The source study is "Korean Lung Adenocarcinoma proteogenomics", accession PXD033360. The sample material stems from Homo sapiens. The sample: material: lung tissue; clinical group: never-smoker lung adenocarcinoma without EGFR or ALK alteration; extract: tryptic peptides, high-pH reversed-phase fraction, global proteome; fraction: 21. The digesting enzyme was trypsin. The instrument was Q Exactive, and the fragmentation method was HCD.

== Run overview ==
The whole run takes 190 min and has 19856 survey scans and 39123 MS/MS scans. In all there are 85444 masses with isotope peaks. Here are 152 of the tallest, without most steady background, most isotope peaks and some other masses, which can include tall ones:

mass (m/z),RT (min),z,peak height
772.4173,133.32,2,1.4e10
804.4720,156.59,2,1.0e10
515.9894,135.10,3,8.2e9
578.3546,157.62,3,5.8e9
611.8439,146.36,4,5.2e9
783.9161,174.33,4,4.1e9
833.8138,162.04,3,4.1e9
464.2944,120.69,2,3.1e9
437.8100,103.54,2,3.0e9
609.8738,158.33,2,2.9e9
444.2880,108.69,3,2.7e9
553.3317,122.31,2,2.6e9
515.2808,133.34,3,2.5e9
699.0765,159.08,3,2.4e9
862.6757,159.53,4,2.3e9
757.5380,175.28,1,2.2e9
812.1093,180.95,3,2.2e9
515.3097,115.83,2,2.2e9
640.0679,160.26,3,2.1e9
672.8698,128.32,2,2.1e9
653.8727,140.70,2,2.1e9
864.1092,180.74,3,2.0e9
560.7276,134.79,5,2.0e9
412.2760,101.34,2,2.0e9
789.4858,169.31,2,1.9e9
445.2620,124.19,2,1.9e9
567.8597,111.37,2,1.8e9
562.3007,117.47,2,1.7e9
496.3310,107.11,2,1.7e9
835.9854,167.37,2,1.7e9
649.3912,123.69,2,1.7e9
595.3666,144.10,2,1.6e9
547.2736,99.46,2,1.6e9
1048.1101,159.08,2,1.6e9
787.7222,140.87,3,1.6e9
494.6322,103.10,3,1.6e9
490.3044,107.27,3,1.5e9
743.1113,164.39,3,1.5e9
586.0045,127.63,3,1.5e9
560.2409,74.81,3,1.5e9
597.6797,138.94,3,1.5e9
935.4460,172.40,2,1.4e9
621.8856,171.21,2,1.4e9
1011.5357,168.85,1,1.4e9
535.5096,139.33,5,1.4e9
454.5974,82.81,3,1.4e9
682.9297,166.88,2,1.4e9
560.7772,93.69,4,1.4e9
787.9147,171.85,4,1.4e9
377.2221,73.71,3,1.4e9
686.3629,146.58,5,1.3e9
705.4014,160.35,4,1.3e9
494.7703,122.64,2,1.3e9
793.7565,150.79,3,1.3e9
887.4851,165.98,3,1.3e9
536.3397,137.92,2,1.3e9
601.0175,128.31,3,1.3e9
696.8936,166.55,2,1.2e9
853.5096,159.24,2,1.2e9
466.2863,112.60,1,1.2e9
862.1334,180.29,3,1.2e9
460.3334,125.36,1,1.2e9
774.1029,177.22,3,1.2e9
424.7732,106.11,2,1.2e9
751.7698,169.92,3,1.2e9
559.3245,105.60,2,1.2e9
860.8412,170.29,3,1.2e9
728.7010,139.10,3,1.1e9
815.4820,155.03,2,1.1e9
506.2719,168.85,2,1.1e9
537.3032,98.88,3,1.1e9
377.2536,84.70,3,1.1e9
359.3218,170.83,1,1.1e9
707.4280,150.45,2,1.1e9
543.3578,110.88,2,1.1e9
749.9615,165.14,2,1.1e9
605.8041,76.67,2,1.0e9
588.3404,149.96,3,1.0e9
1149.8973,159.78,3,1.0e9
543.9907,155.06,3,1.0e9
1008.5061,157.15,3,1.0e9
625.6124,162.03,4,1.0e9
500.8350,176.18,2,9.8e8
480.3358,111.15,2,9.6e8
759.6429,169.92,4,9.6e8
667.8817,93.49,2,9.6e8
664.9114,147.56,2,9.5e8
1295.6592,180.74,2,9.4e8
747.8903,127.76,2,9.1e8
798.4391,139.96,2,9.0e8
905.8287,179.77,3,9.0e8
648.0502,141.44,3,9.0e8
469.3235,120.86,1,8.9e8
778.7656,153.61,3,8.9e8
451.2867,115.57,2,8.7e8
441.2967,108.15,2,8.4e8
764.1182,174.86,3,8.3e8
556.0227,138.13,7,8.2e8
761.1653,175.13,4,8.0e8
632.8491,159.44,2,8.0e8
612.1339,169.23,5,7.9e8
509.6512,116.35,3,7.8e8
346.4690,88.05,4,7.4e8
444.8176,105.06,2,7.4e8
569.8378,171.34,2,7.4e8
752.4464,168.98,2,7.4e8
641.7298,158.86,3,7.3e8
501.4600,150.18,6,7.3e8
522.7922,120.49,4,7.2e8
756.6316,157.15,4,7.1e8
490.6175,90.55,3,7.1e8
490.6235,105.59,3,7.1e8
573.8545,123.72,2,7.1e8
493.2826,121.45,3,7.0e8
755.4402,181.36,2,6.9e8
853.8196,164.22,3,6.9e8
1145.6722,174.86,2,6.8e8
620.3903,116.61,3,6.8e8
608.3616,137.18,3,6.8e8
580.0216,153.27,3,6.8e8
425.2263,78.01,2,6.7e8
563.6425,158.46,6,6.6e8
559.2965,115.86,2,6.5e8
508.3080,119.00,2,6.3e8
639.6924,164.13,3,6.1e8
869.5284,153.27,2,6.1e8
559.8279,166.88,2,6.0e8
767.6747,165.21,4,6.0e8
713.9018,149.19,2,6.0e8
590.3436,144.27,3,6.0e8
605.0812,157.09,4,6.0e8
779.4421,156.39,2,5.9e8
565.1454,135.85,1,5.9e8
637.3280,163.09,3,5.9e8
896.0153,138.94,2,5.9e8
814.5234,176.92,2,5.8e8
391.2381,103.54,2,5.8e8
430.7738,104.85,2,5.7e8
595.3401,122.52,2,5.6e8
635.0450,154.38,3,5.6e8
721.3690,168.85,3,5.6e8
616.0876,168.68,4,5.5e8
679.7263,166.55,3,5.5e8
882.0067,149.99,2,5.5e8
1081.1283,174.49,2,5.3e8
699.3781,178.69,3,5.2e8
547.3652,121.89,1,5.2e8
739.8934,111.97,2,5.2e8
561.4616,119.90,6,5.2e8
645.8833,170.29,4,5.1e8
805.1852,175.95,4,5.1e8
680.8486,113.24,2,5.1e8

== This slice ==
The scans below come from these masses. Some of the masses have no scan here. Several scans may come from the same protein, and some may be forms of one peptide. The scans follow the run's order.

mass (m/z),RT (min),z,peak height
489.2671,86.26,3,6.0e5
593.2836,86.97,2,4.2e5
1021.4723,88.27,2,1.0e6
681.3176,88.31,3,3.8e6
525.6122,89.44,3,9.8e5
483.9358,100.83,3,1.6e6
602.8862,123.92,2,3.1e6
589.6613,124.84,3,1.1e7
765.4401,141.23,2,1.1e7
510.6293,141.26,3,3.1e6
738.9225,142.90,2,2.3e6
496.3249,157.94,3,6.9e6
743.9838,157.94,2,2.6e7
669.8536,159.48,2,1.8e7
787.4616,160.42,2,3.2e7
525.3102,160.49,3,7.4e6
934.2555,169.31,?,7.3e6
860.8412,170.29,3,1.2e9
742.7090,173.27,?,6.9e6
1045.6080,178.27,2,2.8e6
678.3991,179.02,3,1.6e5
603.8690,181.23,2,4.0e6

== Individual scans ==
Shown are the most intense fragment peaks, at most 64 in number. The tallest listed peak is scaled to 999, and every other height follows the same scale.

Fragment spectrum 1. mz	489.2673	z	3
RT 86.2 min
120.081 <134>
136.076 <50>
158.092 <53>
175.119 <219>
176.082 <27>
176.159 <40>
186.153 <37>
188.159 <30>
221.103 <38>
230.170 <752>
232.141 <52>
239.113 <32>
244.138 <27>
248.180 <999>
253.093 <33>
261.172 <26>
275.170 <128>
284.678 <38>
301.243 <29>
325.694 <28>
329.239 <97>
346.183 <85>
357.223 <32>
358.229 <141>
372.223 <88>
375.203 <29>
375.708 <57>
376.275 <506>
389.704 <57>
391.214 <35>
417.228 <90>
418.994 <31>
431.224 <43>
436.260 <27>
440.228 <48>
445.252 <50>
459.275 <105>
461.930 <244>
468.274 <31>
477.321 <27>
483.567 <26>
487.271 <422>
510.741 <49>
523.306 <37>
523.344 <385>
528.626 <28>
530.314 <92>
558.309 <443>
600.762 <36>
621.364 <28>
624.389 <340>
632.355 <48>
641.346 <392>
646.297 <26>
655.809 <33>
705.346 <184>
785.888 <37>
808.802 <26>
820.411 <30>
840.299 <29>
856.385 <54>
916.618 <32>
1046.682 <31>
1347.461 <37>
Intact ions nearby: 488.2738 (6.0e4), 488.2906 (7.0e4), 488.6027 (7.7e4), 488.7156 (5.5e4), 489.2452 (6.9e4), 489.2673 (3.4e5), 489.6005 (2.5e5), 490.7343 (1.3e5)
Fragment ions: imm F at 120.081, intact tag at 230.170, b(1) at 358.229, y(4)-H2O++ at 372.223, y(1) at 376.275, a(2) at 459.275, b(2) at 487.271, y(2) at 523.344, a(3) at 530.314, b(3) at 558.309, y(3) at 624.389, b(4)-CH4SO at 641.346, b(4) at 705.346
Rank 1: [TMT6plex]-QEAM[Oxidation]HTFK[TMT6plex]
Probability correct: 99%
Not ruled out: nothing close
Source protein: Inositol 1,4,5-trisphosphate-gated calcium channel ITPR3 (ITPR3, Q14573)

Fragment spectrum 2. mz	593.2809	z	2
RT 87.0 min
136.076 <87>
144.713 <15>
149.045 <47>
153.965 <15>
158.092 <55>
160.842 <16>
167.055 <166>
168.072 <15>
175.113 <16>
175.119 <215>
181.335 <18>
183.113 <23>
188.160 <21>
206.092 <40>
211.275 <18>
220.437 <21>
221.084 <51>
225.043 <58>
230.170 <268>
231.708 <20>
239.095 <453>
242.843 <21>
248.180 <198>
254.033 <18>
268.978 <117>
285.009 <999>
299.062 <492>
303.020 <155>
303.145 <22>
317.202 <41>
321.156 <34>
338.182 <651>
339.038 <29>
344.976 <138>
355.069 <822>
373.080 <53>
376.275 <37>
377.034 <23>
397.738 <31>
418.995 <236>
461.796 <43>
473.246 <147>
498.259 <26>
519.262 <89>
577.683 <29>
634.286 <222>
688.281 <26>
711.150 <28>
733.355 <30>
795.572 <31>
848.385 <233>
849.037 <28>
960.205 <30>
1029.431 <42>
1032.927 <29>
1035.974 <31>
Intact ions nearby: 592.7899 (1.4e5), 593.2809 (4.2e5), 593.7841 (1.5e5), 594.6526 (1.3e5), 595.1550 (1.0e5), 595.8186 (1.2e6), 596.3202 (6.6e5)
Fragment ions: imm Y at 136.076, y(1)-NH3 at 158.092, y(1) at 175.119, intact tag at 230.170, b(1) at 317.202, y(2)-NH3 at 321.156, y(2) at 338.182, b(3) at 519.262, b(4) at 634.286, b(5) at 733.355, b(6) at 848.385
Rank 1: [TMT6plex]-SSDDVDYR
Probability correct: 99%
Not ruled out: nothing close
Source protein: DmX-like protein 2 (DMXL2, Q8TDJ6)

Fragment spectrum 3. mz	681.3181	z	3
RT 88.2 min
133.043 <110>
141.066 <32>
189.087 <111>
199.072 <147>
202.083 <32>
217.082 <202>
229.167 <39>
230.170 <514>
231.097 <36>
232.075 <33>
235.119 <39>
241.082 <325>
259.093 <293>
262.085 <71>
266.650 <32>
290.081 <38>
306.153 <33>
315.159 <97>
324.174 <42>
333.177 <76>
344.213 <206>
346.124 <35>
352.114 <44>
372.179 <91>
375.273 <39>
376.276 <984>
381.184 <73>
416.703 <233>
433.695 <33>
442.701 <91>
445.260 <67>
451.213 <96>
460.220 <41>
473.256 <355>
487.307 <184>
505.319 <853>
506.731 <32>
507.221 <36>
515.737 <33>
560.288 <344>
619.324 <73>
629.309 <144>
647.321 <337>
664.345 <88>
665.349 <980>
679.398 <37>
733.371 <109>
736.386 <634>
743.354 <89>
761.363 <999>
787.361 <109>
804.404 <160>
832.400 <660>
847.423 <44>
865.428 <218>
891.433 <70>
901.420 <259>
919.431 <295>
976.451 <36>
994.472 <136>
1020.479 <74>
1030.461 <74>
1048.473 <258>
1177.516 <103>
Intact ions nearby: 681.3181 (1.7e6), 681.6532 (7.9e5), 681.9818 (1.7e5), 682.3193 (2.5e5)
Fragment ions: imm C(cam) at 133.043, int. ES-CO at 189.087, int. ES-H2O at 199.072, int. SN at 202.083, int. ES at 217.082, intact tag at 230.170, int. EE-CO at 231.097, int. AC[Carbamidomethyl] at 232.075, int. EE-H2O at 241.082, int. EE at 259.093, int. C[Carbamidomethyl]E-CO at 262.085, int. C[Carbamidomethyl]E at 290.081, y(3)-H2O++ at 324.174, y(3)++ at 333.177, b(1) at 344.213, int. SEE at 346.124, y(1) at 376.276, a(2) at 445.260, b(2) at 473.256, y(2)-H2O at 487.307, y(2) at 505.319, b(3) at 560.288, a(4) at 619.324, b(4)-H2O at 629.309, b(4) at 647.321, y(3) at 665.349, a(5) at 733.371, y(4) at 736.386, b(5)-H2O at 743.354, b(5) at 761.363, a(6) at 804.404, b(6) at 832.400, y(5)-H2O at 847.423, y(5) at 865.428, a(7) at 891.433, b(7)-H2O at 901.420, b(7) at 919.431, y(6) at 994.472, a(8) at 1020.479, b(8)-H2O at 1030.461, b(8) at 1048.473, b(9) at 1177.516
Rank 1: [TMT6plex]-NESSNASEEEAC[Carbamidomethyl]EK[TMT6plex]
Probability correct: 99%
Not ruled out: nothing close
Source protein: Ran-binding protein 3 (RANBP3, Q9H6Z4)

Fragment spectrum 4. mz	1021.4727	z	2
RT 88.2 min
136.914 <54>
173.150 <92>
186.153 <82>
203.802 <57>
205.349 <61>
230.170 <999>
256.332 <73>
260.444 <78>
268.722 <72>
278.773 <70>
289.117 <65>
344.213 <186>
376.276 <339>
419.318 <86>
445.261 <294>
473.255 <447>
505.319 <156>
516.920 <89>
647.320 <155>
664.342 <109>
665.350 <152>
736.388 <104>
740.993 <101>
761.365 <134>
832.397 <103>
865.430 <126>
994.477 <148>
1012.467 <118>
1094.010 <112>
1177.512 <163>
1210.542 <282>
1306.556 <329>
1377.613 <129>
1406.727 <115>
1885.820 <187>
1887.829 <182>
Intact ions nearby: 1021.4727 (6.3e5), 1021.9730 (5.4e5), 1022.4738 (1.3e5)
The same neutral mass as scan 3, at another charge and at about the same time. Shared peaks include scan 3's b(6), b(9), y(1), y(2), y(3), y(4), y(5) and y(6).
Fragment ions: intact tag at 230.170, int. SSN at 289.117, b(1) at 344.213, y(1) at 376.276, a(2) at 445.261, b(2) at 473.255, y(2) at 505.319, b(4) at 647.320, y(3) at 665.350, y(4) at 736.388, b(5) at 761.365, b(6) at 832.397, y(5) at 865.430, y(6) at 994.477, parent-H2O++ at 1012.467, b(9) at 1177.512, y(8) at 1210.542, b(10) at 1306.556, b(11) at 1377.613
Rank 1: [TMT6plex]-NESSNASEEEAC[Carbamidomethyl]EK[TMT6plex]
Probability correct: 99%
Not ruled out: nothing close
Source protein: Ran-binding protein 3 (RANBP3, Q9H6Z4)

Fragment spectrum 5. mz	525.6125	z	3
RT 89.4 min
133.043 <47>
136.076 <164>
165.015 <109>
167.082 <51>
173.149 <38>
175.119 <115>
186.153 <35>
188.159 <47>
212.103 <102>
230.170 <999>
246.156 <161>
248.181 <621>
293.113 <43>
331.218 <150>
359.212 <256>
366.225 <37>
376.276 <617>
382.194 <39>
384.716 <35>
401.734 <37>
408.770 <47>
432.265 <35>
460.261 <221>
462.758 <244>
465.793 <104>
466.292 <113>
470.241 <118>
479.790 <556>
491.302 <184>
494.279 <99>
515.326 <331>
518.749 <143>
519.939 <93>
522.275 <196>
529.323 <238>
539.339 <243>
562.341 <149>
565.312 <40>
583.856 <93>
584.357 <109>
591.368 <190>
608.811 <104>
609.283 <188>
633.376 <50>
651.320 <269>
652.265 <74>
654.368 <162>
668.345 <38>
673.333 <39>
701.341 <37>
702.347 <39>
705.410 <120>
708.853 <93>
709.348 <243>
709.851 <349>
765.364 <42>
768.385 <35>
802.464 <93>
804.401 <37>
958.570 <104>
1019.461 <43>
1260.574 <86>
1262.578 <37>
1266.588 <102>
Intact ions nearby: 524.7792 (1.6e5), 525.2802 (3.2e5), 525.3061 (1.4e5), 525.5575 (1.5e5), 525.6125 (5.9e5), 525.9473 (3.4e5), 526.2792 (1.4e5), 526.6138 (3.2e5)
Fragment ions: imm Y at 136.076, intact tag at 230.170, a(1) at 331.218, b(1) at 359.212, y(1) at 376.276, y(5)++ at 462.758, a(2) at 494.279, b(6)++ at 518.749, parent-NH3+++ at 519.939, b(2) at 522.275, y(2) at 539.339, y(7)++ at 608.811, b(3) at 651.320, y(3) at 654.368, b(4) at 765.364, b(6)-NH3 at 1019.461
Rank 1: [TMT6plex]-EYENRDYK[TMT6plex]
Probability correct: 99%
Not ruled out: nothing close
Source protein: Synergin gamma (SYNRG, Q9UMZ2)

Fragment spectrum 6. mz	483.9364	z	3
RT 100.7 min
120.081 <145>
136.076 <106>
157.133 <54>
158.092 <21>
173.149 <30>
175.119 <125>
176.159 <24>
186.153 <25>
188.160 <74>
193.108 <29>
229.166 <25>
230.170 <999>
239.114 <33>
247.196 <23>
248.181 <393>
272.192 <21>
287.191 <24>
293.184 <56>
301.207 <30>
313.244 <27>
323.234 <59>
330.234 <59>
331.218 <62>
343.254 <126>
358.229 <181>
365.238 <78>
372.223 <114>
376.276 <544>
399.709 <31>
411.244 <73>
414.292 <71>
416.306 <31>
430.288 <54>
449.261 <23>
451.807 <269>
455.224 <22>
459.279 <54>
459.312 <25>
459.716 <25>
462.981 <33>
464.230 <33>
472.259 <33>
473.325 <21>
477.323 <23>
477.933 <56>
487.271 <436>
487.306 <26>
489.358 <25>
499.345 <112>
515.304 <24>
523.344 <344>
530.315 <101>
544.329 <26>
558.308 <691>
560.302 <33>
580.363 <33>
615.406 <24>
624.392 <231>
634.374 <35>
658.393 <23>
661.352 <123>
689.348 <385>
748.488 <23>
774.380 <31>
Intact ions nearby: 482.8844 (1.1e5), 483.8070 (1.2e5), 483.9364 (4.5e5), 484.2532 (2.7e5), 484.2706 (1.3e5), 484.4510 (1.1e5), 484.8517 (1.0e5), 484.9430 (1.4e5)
Compared with scan 1, the neutral mass is about 15.99 Da lighter. The peaks in common include that scan's b(1), b(2), b(3), y(1), y(2) and y(3). Shifted by that mass: that scan's b(4) to 689.348.
Fragment ions: imm F at 120.081, intact tag at 230.170, int. HT at 239.114, a(1) at 330.234, b(1) at 358.229, y(4)-H2O++ at 372.223, y(1) at 376.276, b(6)-H2O++ at 455.224, a(2) at 459.279, b(6)++ at 464.230, parent-H2O+++ at 477.933, b(2) at 487.271, y(2) at 523.344, a(3) at 530.315, b(3) at 558.308, y(3) at 624.392, a(4) at 661.352, b(4) at 689.348
Rank 1: [TMT6plex]-QEAMHTFK[TMT6plex]
Probability correct: 99%
Not ruled out: nothing close
Source protein: Inositol 1,4,5-trisphosphate-gated calcium channel ITPR3 (ITPR3, Q14573)

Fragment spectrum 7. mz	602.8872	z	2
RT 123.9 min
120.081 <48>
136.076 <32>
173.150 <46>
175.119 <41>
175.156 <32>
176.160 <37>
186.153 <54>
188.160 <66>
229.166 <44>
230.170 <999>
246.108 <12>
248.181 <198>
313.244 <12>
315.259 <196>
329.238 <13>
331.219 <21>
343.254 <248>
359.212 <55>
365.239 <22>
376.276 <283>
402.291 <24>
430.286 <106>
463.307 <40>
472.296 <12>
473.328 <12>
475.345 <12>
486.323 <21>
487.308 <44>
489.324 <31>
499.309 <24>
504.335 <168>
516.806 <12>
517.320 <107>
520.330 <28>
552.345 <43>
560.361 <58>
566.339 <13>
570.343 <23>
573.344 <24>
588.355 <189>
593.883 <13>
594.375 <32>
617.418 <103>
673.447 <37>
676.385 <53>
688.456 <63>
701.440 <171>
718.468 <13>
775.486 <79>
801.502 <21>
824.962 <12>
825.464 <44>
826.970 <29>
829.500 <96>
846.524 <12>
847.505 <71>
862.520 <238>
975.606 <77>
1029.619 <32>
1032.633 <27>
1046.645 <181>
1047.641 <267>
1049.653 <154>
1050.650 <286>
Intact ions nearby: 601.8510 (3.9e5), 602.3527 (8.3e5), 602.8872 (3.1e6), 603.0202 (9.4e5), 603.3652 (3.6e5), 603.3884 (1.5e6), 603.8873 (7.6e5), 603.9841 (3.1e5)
Fragment ions: intact tag at 230.170, int. SSA at 246.108, a(1) at 315.259, b(1) at 343.254, y(1) at 376.276, a(2) at 402.291, b(2) at 430.286, y(2)-H2O at 486.323, y(2)-NH3 at 487.308, a(3) at 489.324, b(3)-H2O at 499.309, y(2) at 504.335, b(3) at 517.320, a(4) at 560.361, b(4)-H2O at 570.343, b(4) at 588.355, parent-H2O++ at 593.883, parent-NH3++ at 594.375, y(3) at 617.418, a(5) at 673.447, y(4) at 688.456, b(5) at 701.440, y(5) at 775.486, a(6) at 801.502, b(6) at 829.500, y(6) at 862.520
Rank 1: [TMT6plex]-LSSALQK[TMT6plex]
Probability correct: 99%
Not ruled out: nothing close
Source protein: Tuftelin-interacting protein 11 (TFIP11, Q9UBB9)

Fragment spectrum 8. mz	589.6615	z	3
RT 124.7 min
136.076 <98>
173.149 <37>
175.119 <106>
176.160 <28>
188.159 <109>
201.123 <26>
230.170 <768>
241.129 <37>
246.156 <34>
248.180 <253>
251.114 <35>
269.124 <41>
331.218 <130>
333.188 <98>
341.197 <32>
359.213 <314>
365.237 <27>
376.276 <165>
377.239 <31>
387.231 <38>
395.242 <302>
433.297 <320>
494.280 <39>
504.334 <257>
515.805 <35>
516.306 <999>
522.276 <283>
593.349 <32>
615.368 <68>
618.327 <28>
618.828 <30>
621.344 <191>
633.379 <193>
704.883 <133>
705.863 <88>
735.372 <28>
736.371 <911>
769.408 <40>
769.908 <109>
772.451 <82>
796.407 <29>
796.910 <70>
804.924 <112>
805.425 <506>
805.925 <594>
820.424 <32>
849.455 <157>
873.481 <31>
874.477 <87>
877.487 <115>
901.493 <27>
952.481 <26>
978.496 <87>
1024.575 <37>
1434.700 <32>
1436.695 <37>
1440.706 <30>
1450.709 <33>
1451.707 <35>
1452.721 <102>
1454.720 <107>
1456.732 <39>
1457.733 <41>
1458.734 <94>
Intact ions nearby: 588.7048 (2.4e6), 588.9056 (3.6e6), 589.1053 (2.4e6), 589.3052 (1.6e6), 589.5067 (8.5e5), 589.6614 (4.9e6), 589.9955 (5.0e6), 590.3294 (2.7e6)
Fragment ions: imm Y at 136.076, intact tag at 230.170, a(1) at 331.218, b(1) at 359.213, y(1) at 376.276, y(5)++ at 395.242, y(2) at 433.297, a(2) at 494.280, y(3) at 504.334, y(7)++ at 516.306, b(2) at 522.276, a(3) at 593.349, y(4)-H2O at 615.368, b(3) at 621.344, y(4) at 633.379, y(10)++ at 704.883, b(4) at 736.371, y(5)-NH3 at 772.451, b(5) at 849.455, y(6)-NH3 at 901.493, b(6) at 978.496
Rank 1: [TMT6plex]-EYVDLEREAGK[TMT6plex]
Probability correct: 99%
Not ruled out: nothing close
Source protein: Core-binding factor subunit beta (CBFB, Q13951)

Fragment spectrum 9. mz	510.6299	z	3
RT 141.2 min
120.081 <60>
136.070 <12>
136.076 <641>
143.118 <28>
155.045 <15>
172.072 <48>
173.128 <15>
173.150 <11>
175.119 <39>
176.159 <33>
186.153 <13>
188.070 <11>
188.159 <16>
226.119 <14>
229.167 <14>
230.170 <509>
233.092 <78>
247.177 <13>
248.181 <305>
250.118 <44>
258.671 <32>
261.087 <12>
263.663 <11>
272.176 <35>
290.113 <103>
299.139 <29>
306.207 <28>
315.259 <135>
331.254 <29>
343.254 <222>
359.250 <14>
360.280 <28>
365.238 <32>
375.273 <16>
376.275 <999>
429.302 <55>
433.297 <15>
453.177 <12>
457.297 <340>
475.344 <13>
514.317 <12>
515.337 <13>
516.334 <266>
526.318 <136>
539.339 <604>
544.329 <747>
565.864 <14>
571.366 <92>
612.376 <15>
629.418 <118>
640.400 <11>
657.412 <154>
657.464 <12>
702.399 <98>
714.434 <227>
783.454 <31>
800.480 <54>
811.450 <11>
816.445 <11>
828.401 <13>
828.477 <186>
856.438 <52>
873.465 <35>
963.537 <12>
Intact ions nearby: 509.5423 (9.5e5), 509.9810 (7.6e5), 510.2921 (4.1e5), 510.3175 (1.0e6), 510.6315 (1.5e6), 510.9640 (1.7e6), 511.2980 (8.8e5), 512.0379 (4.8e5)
Fragment ions: imm Y at 136.076, int. GN at 172.072, intact tag at 230.170, a(1) at 315.259, b(1) at 343.254, y(1)-NH3 at 359.250, y(1) at 376.275, a(2) at 429.302, b(2) at 457.297, a(3) at 516.334, b(3)-H2O at 526.318, y(2) at 539.339, b(3) at 544.329, a(4) at 629.418, b(4) at 657.412, y(3) at 702.399, b(5) at 714.434, a(6) at 800.480, b(6)-NH3 at 811.450, y(4) at 816.445, b(6) at 828.477, y(5)-NH3 at 856.438, y(5) at 873.465
Rank 1: [TMT6plex]-LNSIGNYYK[TMT6plex]
Probability correct: 99%
Not ruled out: nothing close
Source protein: Delta(24)-sterol reductase (DHCR24, Q15392)

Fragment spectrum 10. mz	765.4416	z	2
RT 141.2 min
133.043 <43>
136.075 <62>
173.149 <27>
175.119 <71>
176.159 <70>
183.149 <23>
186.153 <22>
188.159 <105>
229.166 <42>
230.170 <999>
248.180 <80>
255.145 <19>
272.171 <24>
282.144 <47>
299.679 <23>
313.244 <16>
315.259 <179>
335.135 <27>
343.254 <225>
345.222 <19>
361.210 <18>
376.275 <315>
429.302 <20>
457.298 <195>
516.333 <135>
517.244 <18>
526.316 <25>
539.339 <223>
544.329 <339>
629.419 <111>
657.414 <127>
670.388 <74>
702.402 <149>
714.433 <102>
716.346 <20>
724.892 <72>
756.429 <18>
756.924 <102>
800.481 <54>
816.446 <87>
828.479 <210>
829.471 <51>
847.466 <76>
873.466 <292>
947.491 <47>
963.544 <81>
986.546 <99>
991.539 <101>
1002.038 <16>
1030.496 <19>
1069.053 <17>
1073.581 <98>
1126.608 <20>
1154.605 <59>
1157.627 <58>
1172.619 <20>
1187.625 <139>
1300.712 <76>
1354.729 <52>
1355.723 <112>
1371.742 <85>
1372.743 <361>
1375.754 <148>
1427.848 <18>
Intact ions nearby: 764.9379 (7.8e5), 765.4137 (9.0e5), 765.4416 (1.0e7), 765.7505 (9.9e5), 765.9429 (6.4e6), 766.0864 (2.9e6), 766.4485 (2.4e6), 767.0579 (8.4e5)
The same neutral mass as scan 9, in a different charge state and at about the same time. The peaks in common include that scan's b(4), b(5), b(6), y(1), y(2), y(3), y(4) and y(5).
Fragment ions: imm Y at 136.075, intact tag at 230.170, a(1) at 315.259, int. GNY at 335.135, b(1) at 343.254, y(1) at 376.275, a(2) at 429.302, b(2) at 457.298, a(3) at 516.333, b(3)-H2O at 526.316, y(2) at 539.339, b(3) at 544.329, a(4) at 629.419, b(4) at 657.414, y(3) at 702.402, b(5) at 714.433, parent-H2O++ at 756.429, parent-NH3++ at 756.924, a(6) at 800.481, y(4) at 816.446, b(6) at 828.479, y(5) at 873.466, a(7) at 963.544, y(6) at 986.546, b(7) at 991.539, y(7) at 1073.581, a(8) at 1126.608, b(8) at 1154.605, y(8) at 1187.625
Rank 1: [TMT6plex]-LNSIGNYYK[TMT6plex]
Probability correct: 99%
Not ruled out: nothing close
Source protein: Delta(24)-sterol reductase (DHCR24, Q15392)

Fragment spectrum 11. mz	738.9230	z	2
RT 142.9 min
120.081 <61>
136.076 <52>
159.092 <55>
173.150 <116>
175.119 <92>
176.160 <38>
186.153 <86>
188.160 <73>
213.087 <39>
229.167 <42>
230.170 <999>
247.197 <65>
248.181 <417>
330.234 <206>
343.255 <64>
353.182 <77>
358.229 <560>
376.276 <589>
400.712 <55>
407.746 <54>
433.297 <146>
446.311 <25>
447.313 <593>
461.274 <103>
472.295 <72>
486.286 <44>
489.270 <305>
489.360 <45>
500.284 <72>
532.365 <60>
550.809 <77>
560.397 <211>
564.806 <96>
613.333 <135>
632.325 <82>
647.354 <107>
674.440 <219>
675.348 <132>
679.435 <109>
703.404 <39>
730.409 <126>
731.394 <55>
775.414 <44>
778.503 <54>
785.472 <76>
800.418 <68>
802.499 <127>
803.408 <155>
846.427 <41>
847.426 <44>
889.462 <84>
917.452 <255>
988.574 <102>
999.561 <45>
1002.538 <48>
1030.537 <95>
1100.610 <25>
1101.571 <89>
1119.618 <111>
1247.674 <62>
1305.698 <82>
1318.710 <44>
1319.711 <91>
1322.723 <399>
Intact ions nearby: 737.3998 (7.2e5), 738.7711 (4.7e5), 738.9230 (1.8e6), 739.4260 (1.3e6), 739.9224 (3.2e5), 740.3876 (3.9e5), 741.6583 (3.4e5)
Fragment ions: imm W at 159.092, intact tag at 230.170, a(1) at 330.234, b(1) at 358.229, y(1) at 376.276, y(2) at 447.313, a(2) at 461.274, b(2) at 489.270, y(3) at 560.397, a(3) at 647.354, y(4) at 674.440, b(3) at 675.348, parent-NH3++ at 730.409, a(4) at 775.414, y(5)-NH3 at 785.472, y(5) at 802.499, b(4) at 803.408, b(5) at 917.452, y(6) at 988.574, a(6) at 1002.538, b(6) at 1030.537, b(7) at 1101.571, y(7) at 1119.618
Rank 1: [TMT6plex]-QMWQNLAK[TMT6plex]
Probability correct: 99%
Not ruled out: nothing close
Source protein: Marginal zone B- and B1-cell-specific protein (MZB1, Q8WU39)

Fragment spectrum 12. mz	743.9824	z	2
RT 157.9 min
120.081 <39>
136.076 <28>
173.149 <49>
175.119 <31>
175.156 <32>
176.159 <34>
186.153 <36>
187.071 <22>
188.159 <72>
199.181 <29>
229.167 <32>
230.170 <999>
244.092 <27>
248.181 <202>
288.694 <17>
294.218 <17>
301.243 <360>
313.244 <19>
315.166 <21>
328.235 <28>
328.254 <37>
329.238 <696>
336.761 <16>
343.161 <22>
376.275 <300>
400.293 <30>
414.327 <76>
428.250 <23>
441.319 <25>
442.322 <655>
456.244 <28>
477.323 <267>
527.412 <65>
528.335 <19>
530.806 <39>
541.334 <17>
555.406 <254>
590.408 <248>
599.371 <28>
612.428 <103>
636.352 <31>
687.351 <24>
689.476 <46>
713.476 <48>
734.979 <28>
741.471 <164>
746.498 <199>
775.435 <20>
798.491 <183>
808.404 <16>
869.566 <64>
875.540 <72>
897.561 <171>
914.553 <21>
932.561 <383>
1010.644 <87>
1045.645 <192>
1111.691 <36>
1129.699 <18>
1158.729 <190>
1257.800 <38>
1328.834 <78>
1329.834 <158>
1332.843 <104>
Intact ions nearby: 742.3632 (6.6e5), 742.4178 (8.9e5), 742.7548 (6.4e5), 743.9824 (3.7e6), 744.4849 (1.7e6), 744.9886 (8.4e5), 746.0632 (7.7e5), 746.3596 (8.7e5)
Fragment ions: int. GE at 187.071, intact tag at 230.170, int. GEG at 244.092, a(1) at 301.243, b(1) at 329.238, int. GEGV at 343.161, y(1) at 376.275, a(2) at 414.327, b(2) at 442.322, y(2) at 477.323, a(3) at 527.412, b(3) at 555.406, y(3) at 590.408, b(4) at 612.428, y(4) at 689.476, a(5) at 713.476, parent-H2O++ at 734.979, b(5) at 741.471, y(5) at 746.498, b(6) at 798.491, a(7) at 869.566, y(6) at 875.540, b(7) at 897.561, y(7)-H2O at 914.553, y(7) at 932.561, b(8) at 1010.644, y(8) at 1045.645, b(9) at 1111.691, y(9) at 1158.729
Rank 1: [TMT6plex]-VLLGEGVLTK[TMT6plex]
Probability correct: 50%
Not ruled out: [TMT6plex]-VLIGEGVLTK[TMT6plex] (prob. 50%)
Source protein: Pleckstrin homology domain-containing family F member 1 (PLEKHF1, Q96S99) (or a close relative)

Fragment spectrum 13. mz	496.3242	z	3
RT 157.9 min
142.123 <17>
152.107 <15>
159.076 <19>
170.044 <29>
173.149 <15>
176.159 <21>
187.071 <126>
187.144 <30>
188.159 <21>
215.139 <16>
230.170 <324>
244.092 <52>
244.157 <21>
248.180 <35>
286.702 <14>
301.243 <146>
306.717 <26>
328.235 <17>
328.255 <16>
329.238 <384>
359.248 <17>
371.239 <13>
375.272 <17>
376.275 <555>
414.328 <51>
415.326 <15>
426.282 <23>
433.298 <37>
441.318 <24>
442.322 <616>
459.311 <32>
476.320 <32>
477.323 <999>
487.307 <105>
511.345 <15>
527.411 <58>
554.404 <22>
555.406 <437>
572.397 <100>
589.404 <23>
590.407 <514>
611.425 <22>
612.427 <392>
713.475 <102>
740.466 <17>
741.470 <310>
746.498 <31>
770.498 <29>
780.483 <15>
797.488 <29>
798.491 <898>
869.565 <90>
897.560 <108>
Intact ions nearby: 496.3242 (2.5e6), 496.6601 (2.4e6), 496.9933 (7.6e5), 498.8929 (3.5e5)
Fragment ions: int. GE-CO at 159.076, int. GE at 187.071, int. LT-CO at 187.144, int. LT at 215.139, intact tag at 230.170, int. GEG at 244.092, y(3)-H2O++ at 286.702, a(1) at 301.243, b(1) at 329.238, y(1)-NH3 at 359.248, y(1) at 376.275, a(2) at 414.328, b(2) at 442.322, y(2)-H2O at 459.311, y(2) at 477.323, a(3) at 527.411, b(3) at 555.406, y(3)-H2O at 572.397, y(3) at 590.407, b(4) at 612.427, a(5) at 713.475, b(5) at 741.470, y(5) at 746.498, a(6) at 770.498, b(6)-H2O at 780.483, b(6) at 798.491, a(7) at 869.565, b(7) at 897.560
Rank 1: [TMT6plex]-VLLGEGVLTK[TMT6plex]
Probability correct: 50%
Not ruled out: [TMT6plex]-VLIGEGVLTK[TMT6plex] (prob. 50%)
Source protein: Pleckstrin homology domain-containing family F member 1 (PLEKHF1, Q96S99) (or a close relative)

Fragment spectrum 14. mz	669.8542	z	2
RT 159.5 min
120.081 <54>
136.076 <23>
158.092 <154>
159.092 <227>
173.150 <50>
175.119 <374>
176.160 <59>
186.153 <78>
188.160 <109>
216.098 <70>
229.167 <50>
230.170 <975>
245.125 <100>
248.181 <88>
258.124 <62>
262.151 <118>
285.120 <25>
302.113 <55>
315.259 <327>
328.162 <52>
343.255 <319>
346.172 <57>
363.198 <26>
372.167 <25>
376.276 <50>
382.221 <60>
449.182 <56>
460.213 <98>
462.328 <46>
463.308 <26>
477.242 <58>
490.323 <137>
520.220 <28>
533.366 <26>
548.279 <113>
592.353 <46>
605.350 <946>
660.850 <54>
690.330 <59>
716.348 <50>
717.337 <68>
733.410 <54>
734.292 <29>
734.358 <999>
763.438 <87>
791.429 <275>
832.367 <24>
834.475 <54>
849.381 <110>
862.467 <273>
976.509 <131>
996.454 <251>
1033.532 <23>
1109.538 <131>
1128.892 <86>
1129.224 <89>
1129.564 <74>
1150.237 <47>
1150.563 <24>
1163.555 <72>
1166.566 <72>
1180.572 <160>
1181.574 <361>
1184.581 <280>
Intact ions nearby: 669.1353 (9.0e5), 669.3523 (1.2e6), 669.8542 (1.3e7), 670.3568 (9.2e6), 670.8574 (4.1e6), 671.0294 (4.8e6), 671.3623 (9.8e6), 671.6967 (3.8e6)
Fragment ions: imm F at 120.081, y(1)-NH3 at 158.092, imm W at 159.092, y(1) at 175.119, int. NT at 216.098, intact tag at 230.170, y(2)-NH3 at 245.125, int. WA at 258.124, y(2) at 262.151, int. DW at 302.113, a(1) at 315.259, b(1) at 343.255, y(3)-NH3 at 346.172, y(3) at 363.198, int. WAN at 372.167, int. FDW at 449.182, y(4)-NH3 at 460.213, a(2) at 462.328, y(4) at 477.242, b(2) at 490.323, int. FDWA at 520.220, y(5) at 548.279, b(3) at 605.350, parent-H2O++ at 660.850, y(6)-H2O at 716.348, y(6)-NH3 at 717.337, y(6) at 734.358, a(4) at 763.438, b(4) at 791.429, a(5) at 834.475, y(7) at 849.381, b(5) at 862.467, b(6) at 976.509, y(8) at 996.454
Rank 1: [TMT6plex]-LFDWANTSR
Probability correct: 99%
Not ruled out: nothing close
Source protein: ATPase family AAA domain-containing protein 3A (ATAD3A, Q9NVI7) (or a close relative)

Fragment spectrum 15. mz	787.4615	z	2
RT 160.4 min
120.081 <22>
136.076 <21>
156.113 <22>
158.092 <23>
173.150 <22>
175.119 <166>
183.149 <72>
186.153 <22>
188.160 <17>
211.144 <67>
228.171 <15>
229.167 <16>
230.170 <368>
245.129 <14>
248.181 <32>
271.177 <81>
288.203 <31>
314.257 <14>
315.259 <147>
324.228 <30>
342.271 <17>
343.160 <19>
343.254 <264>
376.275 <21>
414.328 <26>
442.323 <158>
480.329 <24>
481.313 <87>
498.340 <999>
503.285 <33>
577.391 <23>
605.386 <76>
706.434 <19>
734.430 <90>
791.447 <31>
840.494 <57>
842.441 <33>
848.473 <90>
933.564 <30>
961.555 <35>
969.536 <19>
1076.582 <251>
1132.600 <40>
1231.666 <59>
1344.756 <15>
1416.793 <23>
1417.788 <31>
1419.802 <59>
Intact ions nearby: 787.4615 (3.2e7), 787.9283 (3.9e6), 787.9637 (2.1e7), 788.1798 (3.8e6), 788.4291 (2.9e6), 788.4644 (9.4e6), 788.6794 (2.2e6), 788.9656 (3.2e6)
Fragment ions: imm Y at 136.076, y(1)-NH3 at 158.092, y(1) at 175.119, int. PI-CO at 183.149, int. PI at 211.144, intact tag at 230.170, y(2)-NH3 at 271.177, y(2) at 288.203, a(1) at 315.259, int. PIL at 324.228, int. GGID at 343.160, b(1) at 343.254, a(2) at 414.328, b(2) at 442.323, y(4)-H2O at 480.329, y(4)-NH3 at 481.313, y(4) at 498.340, a(3) at 577.391, b(3) at 605.386, a(4) at 706.434, b(4) at 734.430, b(5) at 791.447, y(8) at 840.494, b(6) at 848.473, a(7) at 933.564, b(7) at 961.555, y(9) at 969.536, b(8) at 1076.582, y(10) at 1132.600, y(11) at 1231.666
Rank 1: [TMT6plex]-IVYEGGIDPILR
Probability correct: 99%
Not ruled out: nothing close
Source protein: Eosinophil peroxidase (EPX, P11678)

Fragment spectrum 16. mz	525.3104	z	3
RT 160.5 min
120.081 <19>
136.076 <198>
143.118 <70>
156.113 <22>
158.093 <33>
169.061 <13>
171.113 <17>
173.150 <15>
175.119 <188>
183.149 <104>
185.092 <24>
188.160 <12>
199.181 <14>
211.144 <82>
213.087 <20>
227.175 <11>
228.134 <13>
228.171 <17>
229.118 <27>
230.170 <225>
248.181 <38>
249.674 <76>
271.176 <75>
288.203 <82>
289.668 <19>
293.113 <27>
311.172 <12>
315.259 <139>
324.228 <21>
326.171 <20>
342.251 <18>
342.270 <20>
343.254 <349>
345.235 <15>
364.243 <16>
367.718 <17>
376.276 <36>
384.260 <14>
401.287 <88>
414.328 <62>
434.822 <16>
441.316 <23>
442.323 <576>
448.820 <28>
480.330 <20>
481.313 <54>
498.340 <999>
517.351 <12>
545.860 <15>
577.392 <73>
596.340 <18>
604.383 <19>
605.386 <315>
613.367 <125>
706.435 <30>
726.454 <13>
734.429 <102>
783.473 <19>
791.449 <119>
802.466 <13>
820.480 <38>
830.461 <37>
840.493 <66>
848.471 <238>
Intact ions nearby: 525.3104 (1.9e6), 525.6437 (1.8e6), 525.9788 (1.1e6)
Same neutral mass as scan 15, in a different charge state and at about the same time. The peaks in common include that scan's b(3), b(4), b(5), b(6), y(1), y(2), y(4) and y(8).
Fragment ions: imm Y at 136.076, int. GI-CO at 143.118, y(1)-NH3 at 158.093, int. GI at 171.113, y(1) at 175.119, int. PI-CO at 183.149, int. DP-CO at 185.092, int. IL-CO at 199.181, int. PI at 211.144, int. DP at 213.087, int. IL at 227.175, int. GGI at 228.134, int. ID at 229.118, intact tag at 230.170, y(4)++ at 249.674, y(2)-NH3 at 271.176, y(2) at 288.203, int. YE at 293.113, a(1) at 315.259, int. PIL at 324.228, int. IDP at 326.171, b(1) at 343.254, y(3)-NH3 at 384.260, y(3) at 401.287, a(2) at 414.328, b(2) at 442.323, y(4)-H2O at 480.330, y(4)-NH3 at 481.313, y(4) at 498.340, a(3) at 577.392, y(5)-NH3 at 596.340, b(3) at 605.386, y(5) at 613.367, a(4) at 706.435, y(6) at 726.454, b(4) at 734.429, y(7) at 783.473, b(5) at 791.449, a(6) at 820.480, b(6)-H2O at 830.461, y(8) at 840.493, b(6) at 848.471
Rank 1: [TMT6plex]-IVYEGGIDPILR
Probability correct: 99%
Not ruled out: nothing close
Source protein: Eosinophil peroxidase (EPX, P11678)

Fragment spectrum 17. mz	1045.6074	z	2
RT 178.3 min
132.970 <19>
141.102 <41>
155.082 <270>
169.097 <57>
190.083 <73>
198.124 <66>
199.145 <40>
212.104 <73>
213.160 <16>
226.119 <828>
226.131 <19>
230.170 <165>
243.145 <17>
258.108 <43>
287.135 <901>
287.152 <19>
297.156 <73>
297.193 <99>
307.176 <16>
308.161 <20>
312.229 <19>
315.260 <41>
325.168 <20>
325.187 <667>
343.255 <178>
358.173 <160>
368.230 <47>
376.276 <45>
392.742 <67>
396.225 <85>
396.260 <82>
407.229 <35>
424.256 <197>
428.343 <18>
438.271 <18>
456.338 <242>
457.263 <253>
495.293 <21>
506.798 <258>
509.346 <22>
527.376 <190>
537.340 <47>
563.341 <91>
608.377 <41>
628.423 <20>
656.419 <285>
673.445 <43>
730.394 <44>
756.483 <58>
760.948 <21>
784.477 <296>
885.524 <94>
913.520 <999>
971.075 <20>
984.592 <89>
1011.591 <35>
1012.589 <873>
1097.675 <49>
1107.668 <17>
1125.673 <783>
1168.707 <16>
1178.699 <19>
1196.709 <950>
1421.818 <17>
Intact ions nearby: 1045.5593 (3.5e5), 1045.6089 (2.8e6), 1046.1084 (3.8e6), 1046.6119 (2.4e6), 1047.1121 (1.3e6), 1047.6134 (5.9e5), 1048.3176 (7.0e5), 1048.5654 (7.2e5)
Fragment ions: int. AP-CO at 141.102, int. PG at 155.082, int. AP at 169.097, y(3) at 190.083, int. PQ-CO at 198.124, int. VV at 199.145, int. PGG at 212.104, int. VL at 213.160, int. PQ at 226.119, intact tag at 230.170, int. EQ at 258.108, y(4) at 287.135, int. APQ at 297.156, int. VVL at 312.229, a(1) at 315.260, int. PQV at 325.187, b(1) at 343.255, y(5) at 358.173, int. APQV at 396.225, int. PQVV at 424.256, a(2) at 428.343, b(2) at 456.338, b(3) at 527.376, int. PQVVL at 537.340, int. PQVVLA at 608.377, a(4) at 628.423, b(4) at 656.419, a(5) at 756.483, b(5) at 784.477, a(6) at 885.524, b(6) at 913.520, a(7) at 984.592, b(7) at 1012.589, a(8) at 1097.675, b(8)-H2O at 1107.668, b(8) at 1125.673, b(9)-H2O at 1178.699, b(9) at 1196.709, b(11) at 1421.818
Rank 1: [TMT6plex]-LLAEQEVLAPQVVLAPGGG
Probability correct: 99%
Not ruled out: nothing close
Source protein: Lysosomal alpha-mannosidase (MAN2B1, O00754)

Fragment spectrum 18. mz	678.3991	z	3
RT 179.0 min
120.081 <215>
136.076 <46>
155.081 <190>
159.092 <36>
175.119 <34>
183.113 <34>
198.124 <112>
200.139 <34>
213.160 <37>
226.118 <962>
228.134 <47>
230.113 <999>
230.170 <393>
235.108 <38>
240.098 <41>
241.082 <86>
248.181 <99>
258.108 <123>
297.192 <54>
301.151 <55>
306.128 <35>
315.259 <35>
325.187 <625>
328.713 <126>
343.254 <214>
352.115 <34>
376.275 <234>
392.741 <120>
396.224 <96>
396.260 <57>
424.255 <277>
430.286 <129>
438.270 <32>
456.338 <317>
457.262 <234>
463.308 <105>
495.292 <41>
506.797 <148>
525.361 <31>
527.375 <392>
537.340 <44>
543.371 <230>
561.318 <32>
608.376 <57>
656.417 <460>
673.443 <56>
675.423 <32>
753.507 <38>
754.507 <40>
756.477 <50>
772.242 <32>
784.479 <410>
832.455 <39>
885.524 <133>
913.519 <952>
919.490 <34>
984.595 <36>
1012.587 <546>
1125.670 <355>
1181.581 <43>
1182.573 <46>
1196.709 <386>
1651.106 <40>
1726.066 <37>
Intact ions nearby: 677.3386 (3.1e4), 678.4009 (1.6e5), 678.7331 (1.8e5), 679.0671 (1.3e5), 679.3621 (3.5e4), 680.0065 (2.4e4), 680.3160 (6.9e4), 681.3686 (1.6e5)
Against scan 17, this peptide measures about 57.02 Da lighter. Recurring here: scan 17's b(2), b(3), b(4), b(5), b(6), b(7), b(8) and b(9). Moved by the same mass: that scan's y(4) to 230.113 (y(3) here), y(5) to 301.151 (y(4) here).
Fragment ions: int. PG at 155.081, int. PQ-CO at 198.124, int. QV-CO at 200.139, int. VL at 213.160, int. PQ at 226.118, int. QV at 228.134, y(3) at 230.113, intact tag at 230.170, int. EQ-H2O at 240.098, int. EQ at 258.108, y(4) at 301.151, a(1) at 315.259, int. PQV at 325.187, b(1) at 343.254, int. APQV at 396.224, int. PQVV at 424.255, b(2) at 456.338, b(3) at 527.375, int. PQVVL at 537.340, int. PQVVLA at 608.376, b(4) at 656.417, a(5) at 756.477, b(5) at 784.479, a(6) at 885.524, b(6) at 913.519, a(7) at 984.595, b(7) at 1012.587, b(8) at 1125.670, b(9) at 1196.709
Rank 1: [TMT6plex]-LLAEQEVLAPQVVLAPGG
Probability correct: 99%
Not ruled out: nothing close
Source protein: Lysosomal alpha-mannosidase (MAN2B1, O00754)

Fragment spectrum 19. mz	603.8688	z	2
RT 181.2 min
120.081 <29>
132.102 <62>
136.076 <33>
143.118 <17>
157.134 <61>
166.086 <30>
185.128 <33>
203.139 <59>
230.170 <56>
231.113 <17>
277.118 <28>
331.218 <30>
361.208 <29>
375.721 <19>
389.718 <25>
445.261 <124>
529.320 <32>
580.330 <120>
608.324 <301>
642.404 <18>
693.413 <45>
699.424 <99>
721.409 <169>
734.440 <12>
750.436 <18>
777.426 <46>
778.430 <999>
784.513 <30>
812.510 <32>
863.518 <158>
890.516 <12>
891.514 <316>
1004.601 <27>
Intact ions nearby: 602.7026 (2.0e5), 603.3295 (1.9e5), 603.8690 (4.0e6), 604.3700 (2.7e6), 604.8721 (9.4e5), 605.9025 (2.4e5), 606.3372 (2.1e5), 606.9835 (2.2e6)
Fragment ions: y(1) at 132.102, imm Y at 136.076, y(2)-H2O at 185.128, y(2) at 203.139, intact tag at 230.170, b(1) at 331.218, b(2) at 445.261, a(3) at 580.330, b(3) at 608.324, a(4) at 693.413, b(4) at 721.409, a(5) at 750.436, b(5) at 778.430, a(6) at 863.518, b(6) at 891.514, b(7) at 1004.601
Rank 1: [TMT6plex]-TNYLGLLAI
Probability correct: 99%
Not ruled out: nothing close
Source protein: Eosinophil peroxidase (EPX, P11678)

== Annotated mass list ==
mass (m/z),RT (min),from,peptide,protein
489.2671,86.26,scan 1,[TMT6plex]-QEAM[Oxidation]HTFK[TMT6plex],ITPR3
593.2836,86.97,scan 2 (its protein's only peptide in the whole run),[TMT6plex]-SSDDVDYR,DMXL2 (rests on one peptide)
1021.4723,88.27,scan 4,[TMT6plex]-NESSNASEEEAC[Carbamidomethyl]EK[TMT6plex],RANBP3
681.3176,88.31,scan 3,[TMT6plex]-NESSNASEEEAC[Carbamidomethyl]EK[TMT6plex],RANBP3
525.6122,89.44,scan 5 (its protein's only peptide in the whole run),[TMT6plex]-EYENRDYK[TMT6plex],SYNRG (rests on one peptide)
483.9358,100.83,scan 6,[TMT6plex]-QEAMHTFK[TMT6plex],ITPR3
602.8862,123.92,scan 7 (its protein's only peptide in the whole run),[TMT6plex]-LSSALQK[TMT6plex],TFIP11 (rests on one peptide)
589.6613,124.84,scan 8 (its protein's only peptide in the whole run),[TMT6plex]-EYVDLEREAGK[TMT6plex],CBFB (rests on one peptide)
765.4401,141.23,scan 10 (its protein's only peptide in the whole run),[TMT6plex]-LNSIGNYYK[TMT6plex],DHCR24 (rests on one peptide)
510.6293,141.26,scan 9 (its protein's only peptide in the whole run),[TMT6plex]-LNSIGNYYK[TMT6plex],DHCR24 (rests on one peptide)
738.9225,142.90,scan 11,[TMT6plex]-QMWQNLAK[TMT6plex],MZB1
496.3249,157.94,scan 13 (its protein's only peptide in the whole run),[TMT6plex]-VLLGEGVLTK[TMT6plex] (I or L uncertain),PLEKHF1 (or a close relative) (rests on one peptide)
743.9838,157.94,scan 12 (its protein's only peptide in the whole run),[TMT6plex]-VLLGEGVLTK[TMT6plex] (I or L uncertain),PLEKHF1 (or a close relative) (rests on one peptide)
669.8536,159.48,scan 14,[TMT6plex]-LFDWANTSR,ATAD3A (or a close relative)
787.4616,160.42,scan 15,[TMT6plex]-IVYEGGIDPILR,EPX
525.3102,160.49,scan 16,[TMT6plex]-IVYEGGIDPILR,EPX
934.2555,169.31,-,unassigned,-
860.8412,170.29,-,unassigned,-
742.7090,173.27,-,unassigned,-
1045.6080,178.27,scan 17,[TMT6plex]-LLAEQEVLAPQVVLAPGGG,MAN2B1
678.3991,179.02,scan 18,[TMT6plex]-LLAEQEVLAPQVVLAPGG,MAN2B1
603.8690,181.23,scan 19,[TMT6plex]-TNYLGLLAI,EPX

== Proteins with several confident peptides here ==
- Scans 15, 16 and 19: 2 peptides of Eosinophil peroxidase (EPX, P11678). These scans cover residues 329-337 and 509-520 of its 715 residues.
- Scans 17 and 18: 2 peptides of Lysosomal alpha-mannosidase (MAN2B1, O00754). These scans cover residues 858-876 of its 1011 residues.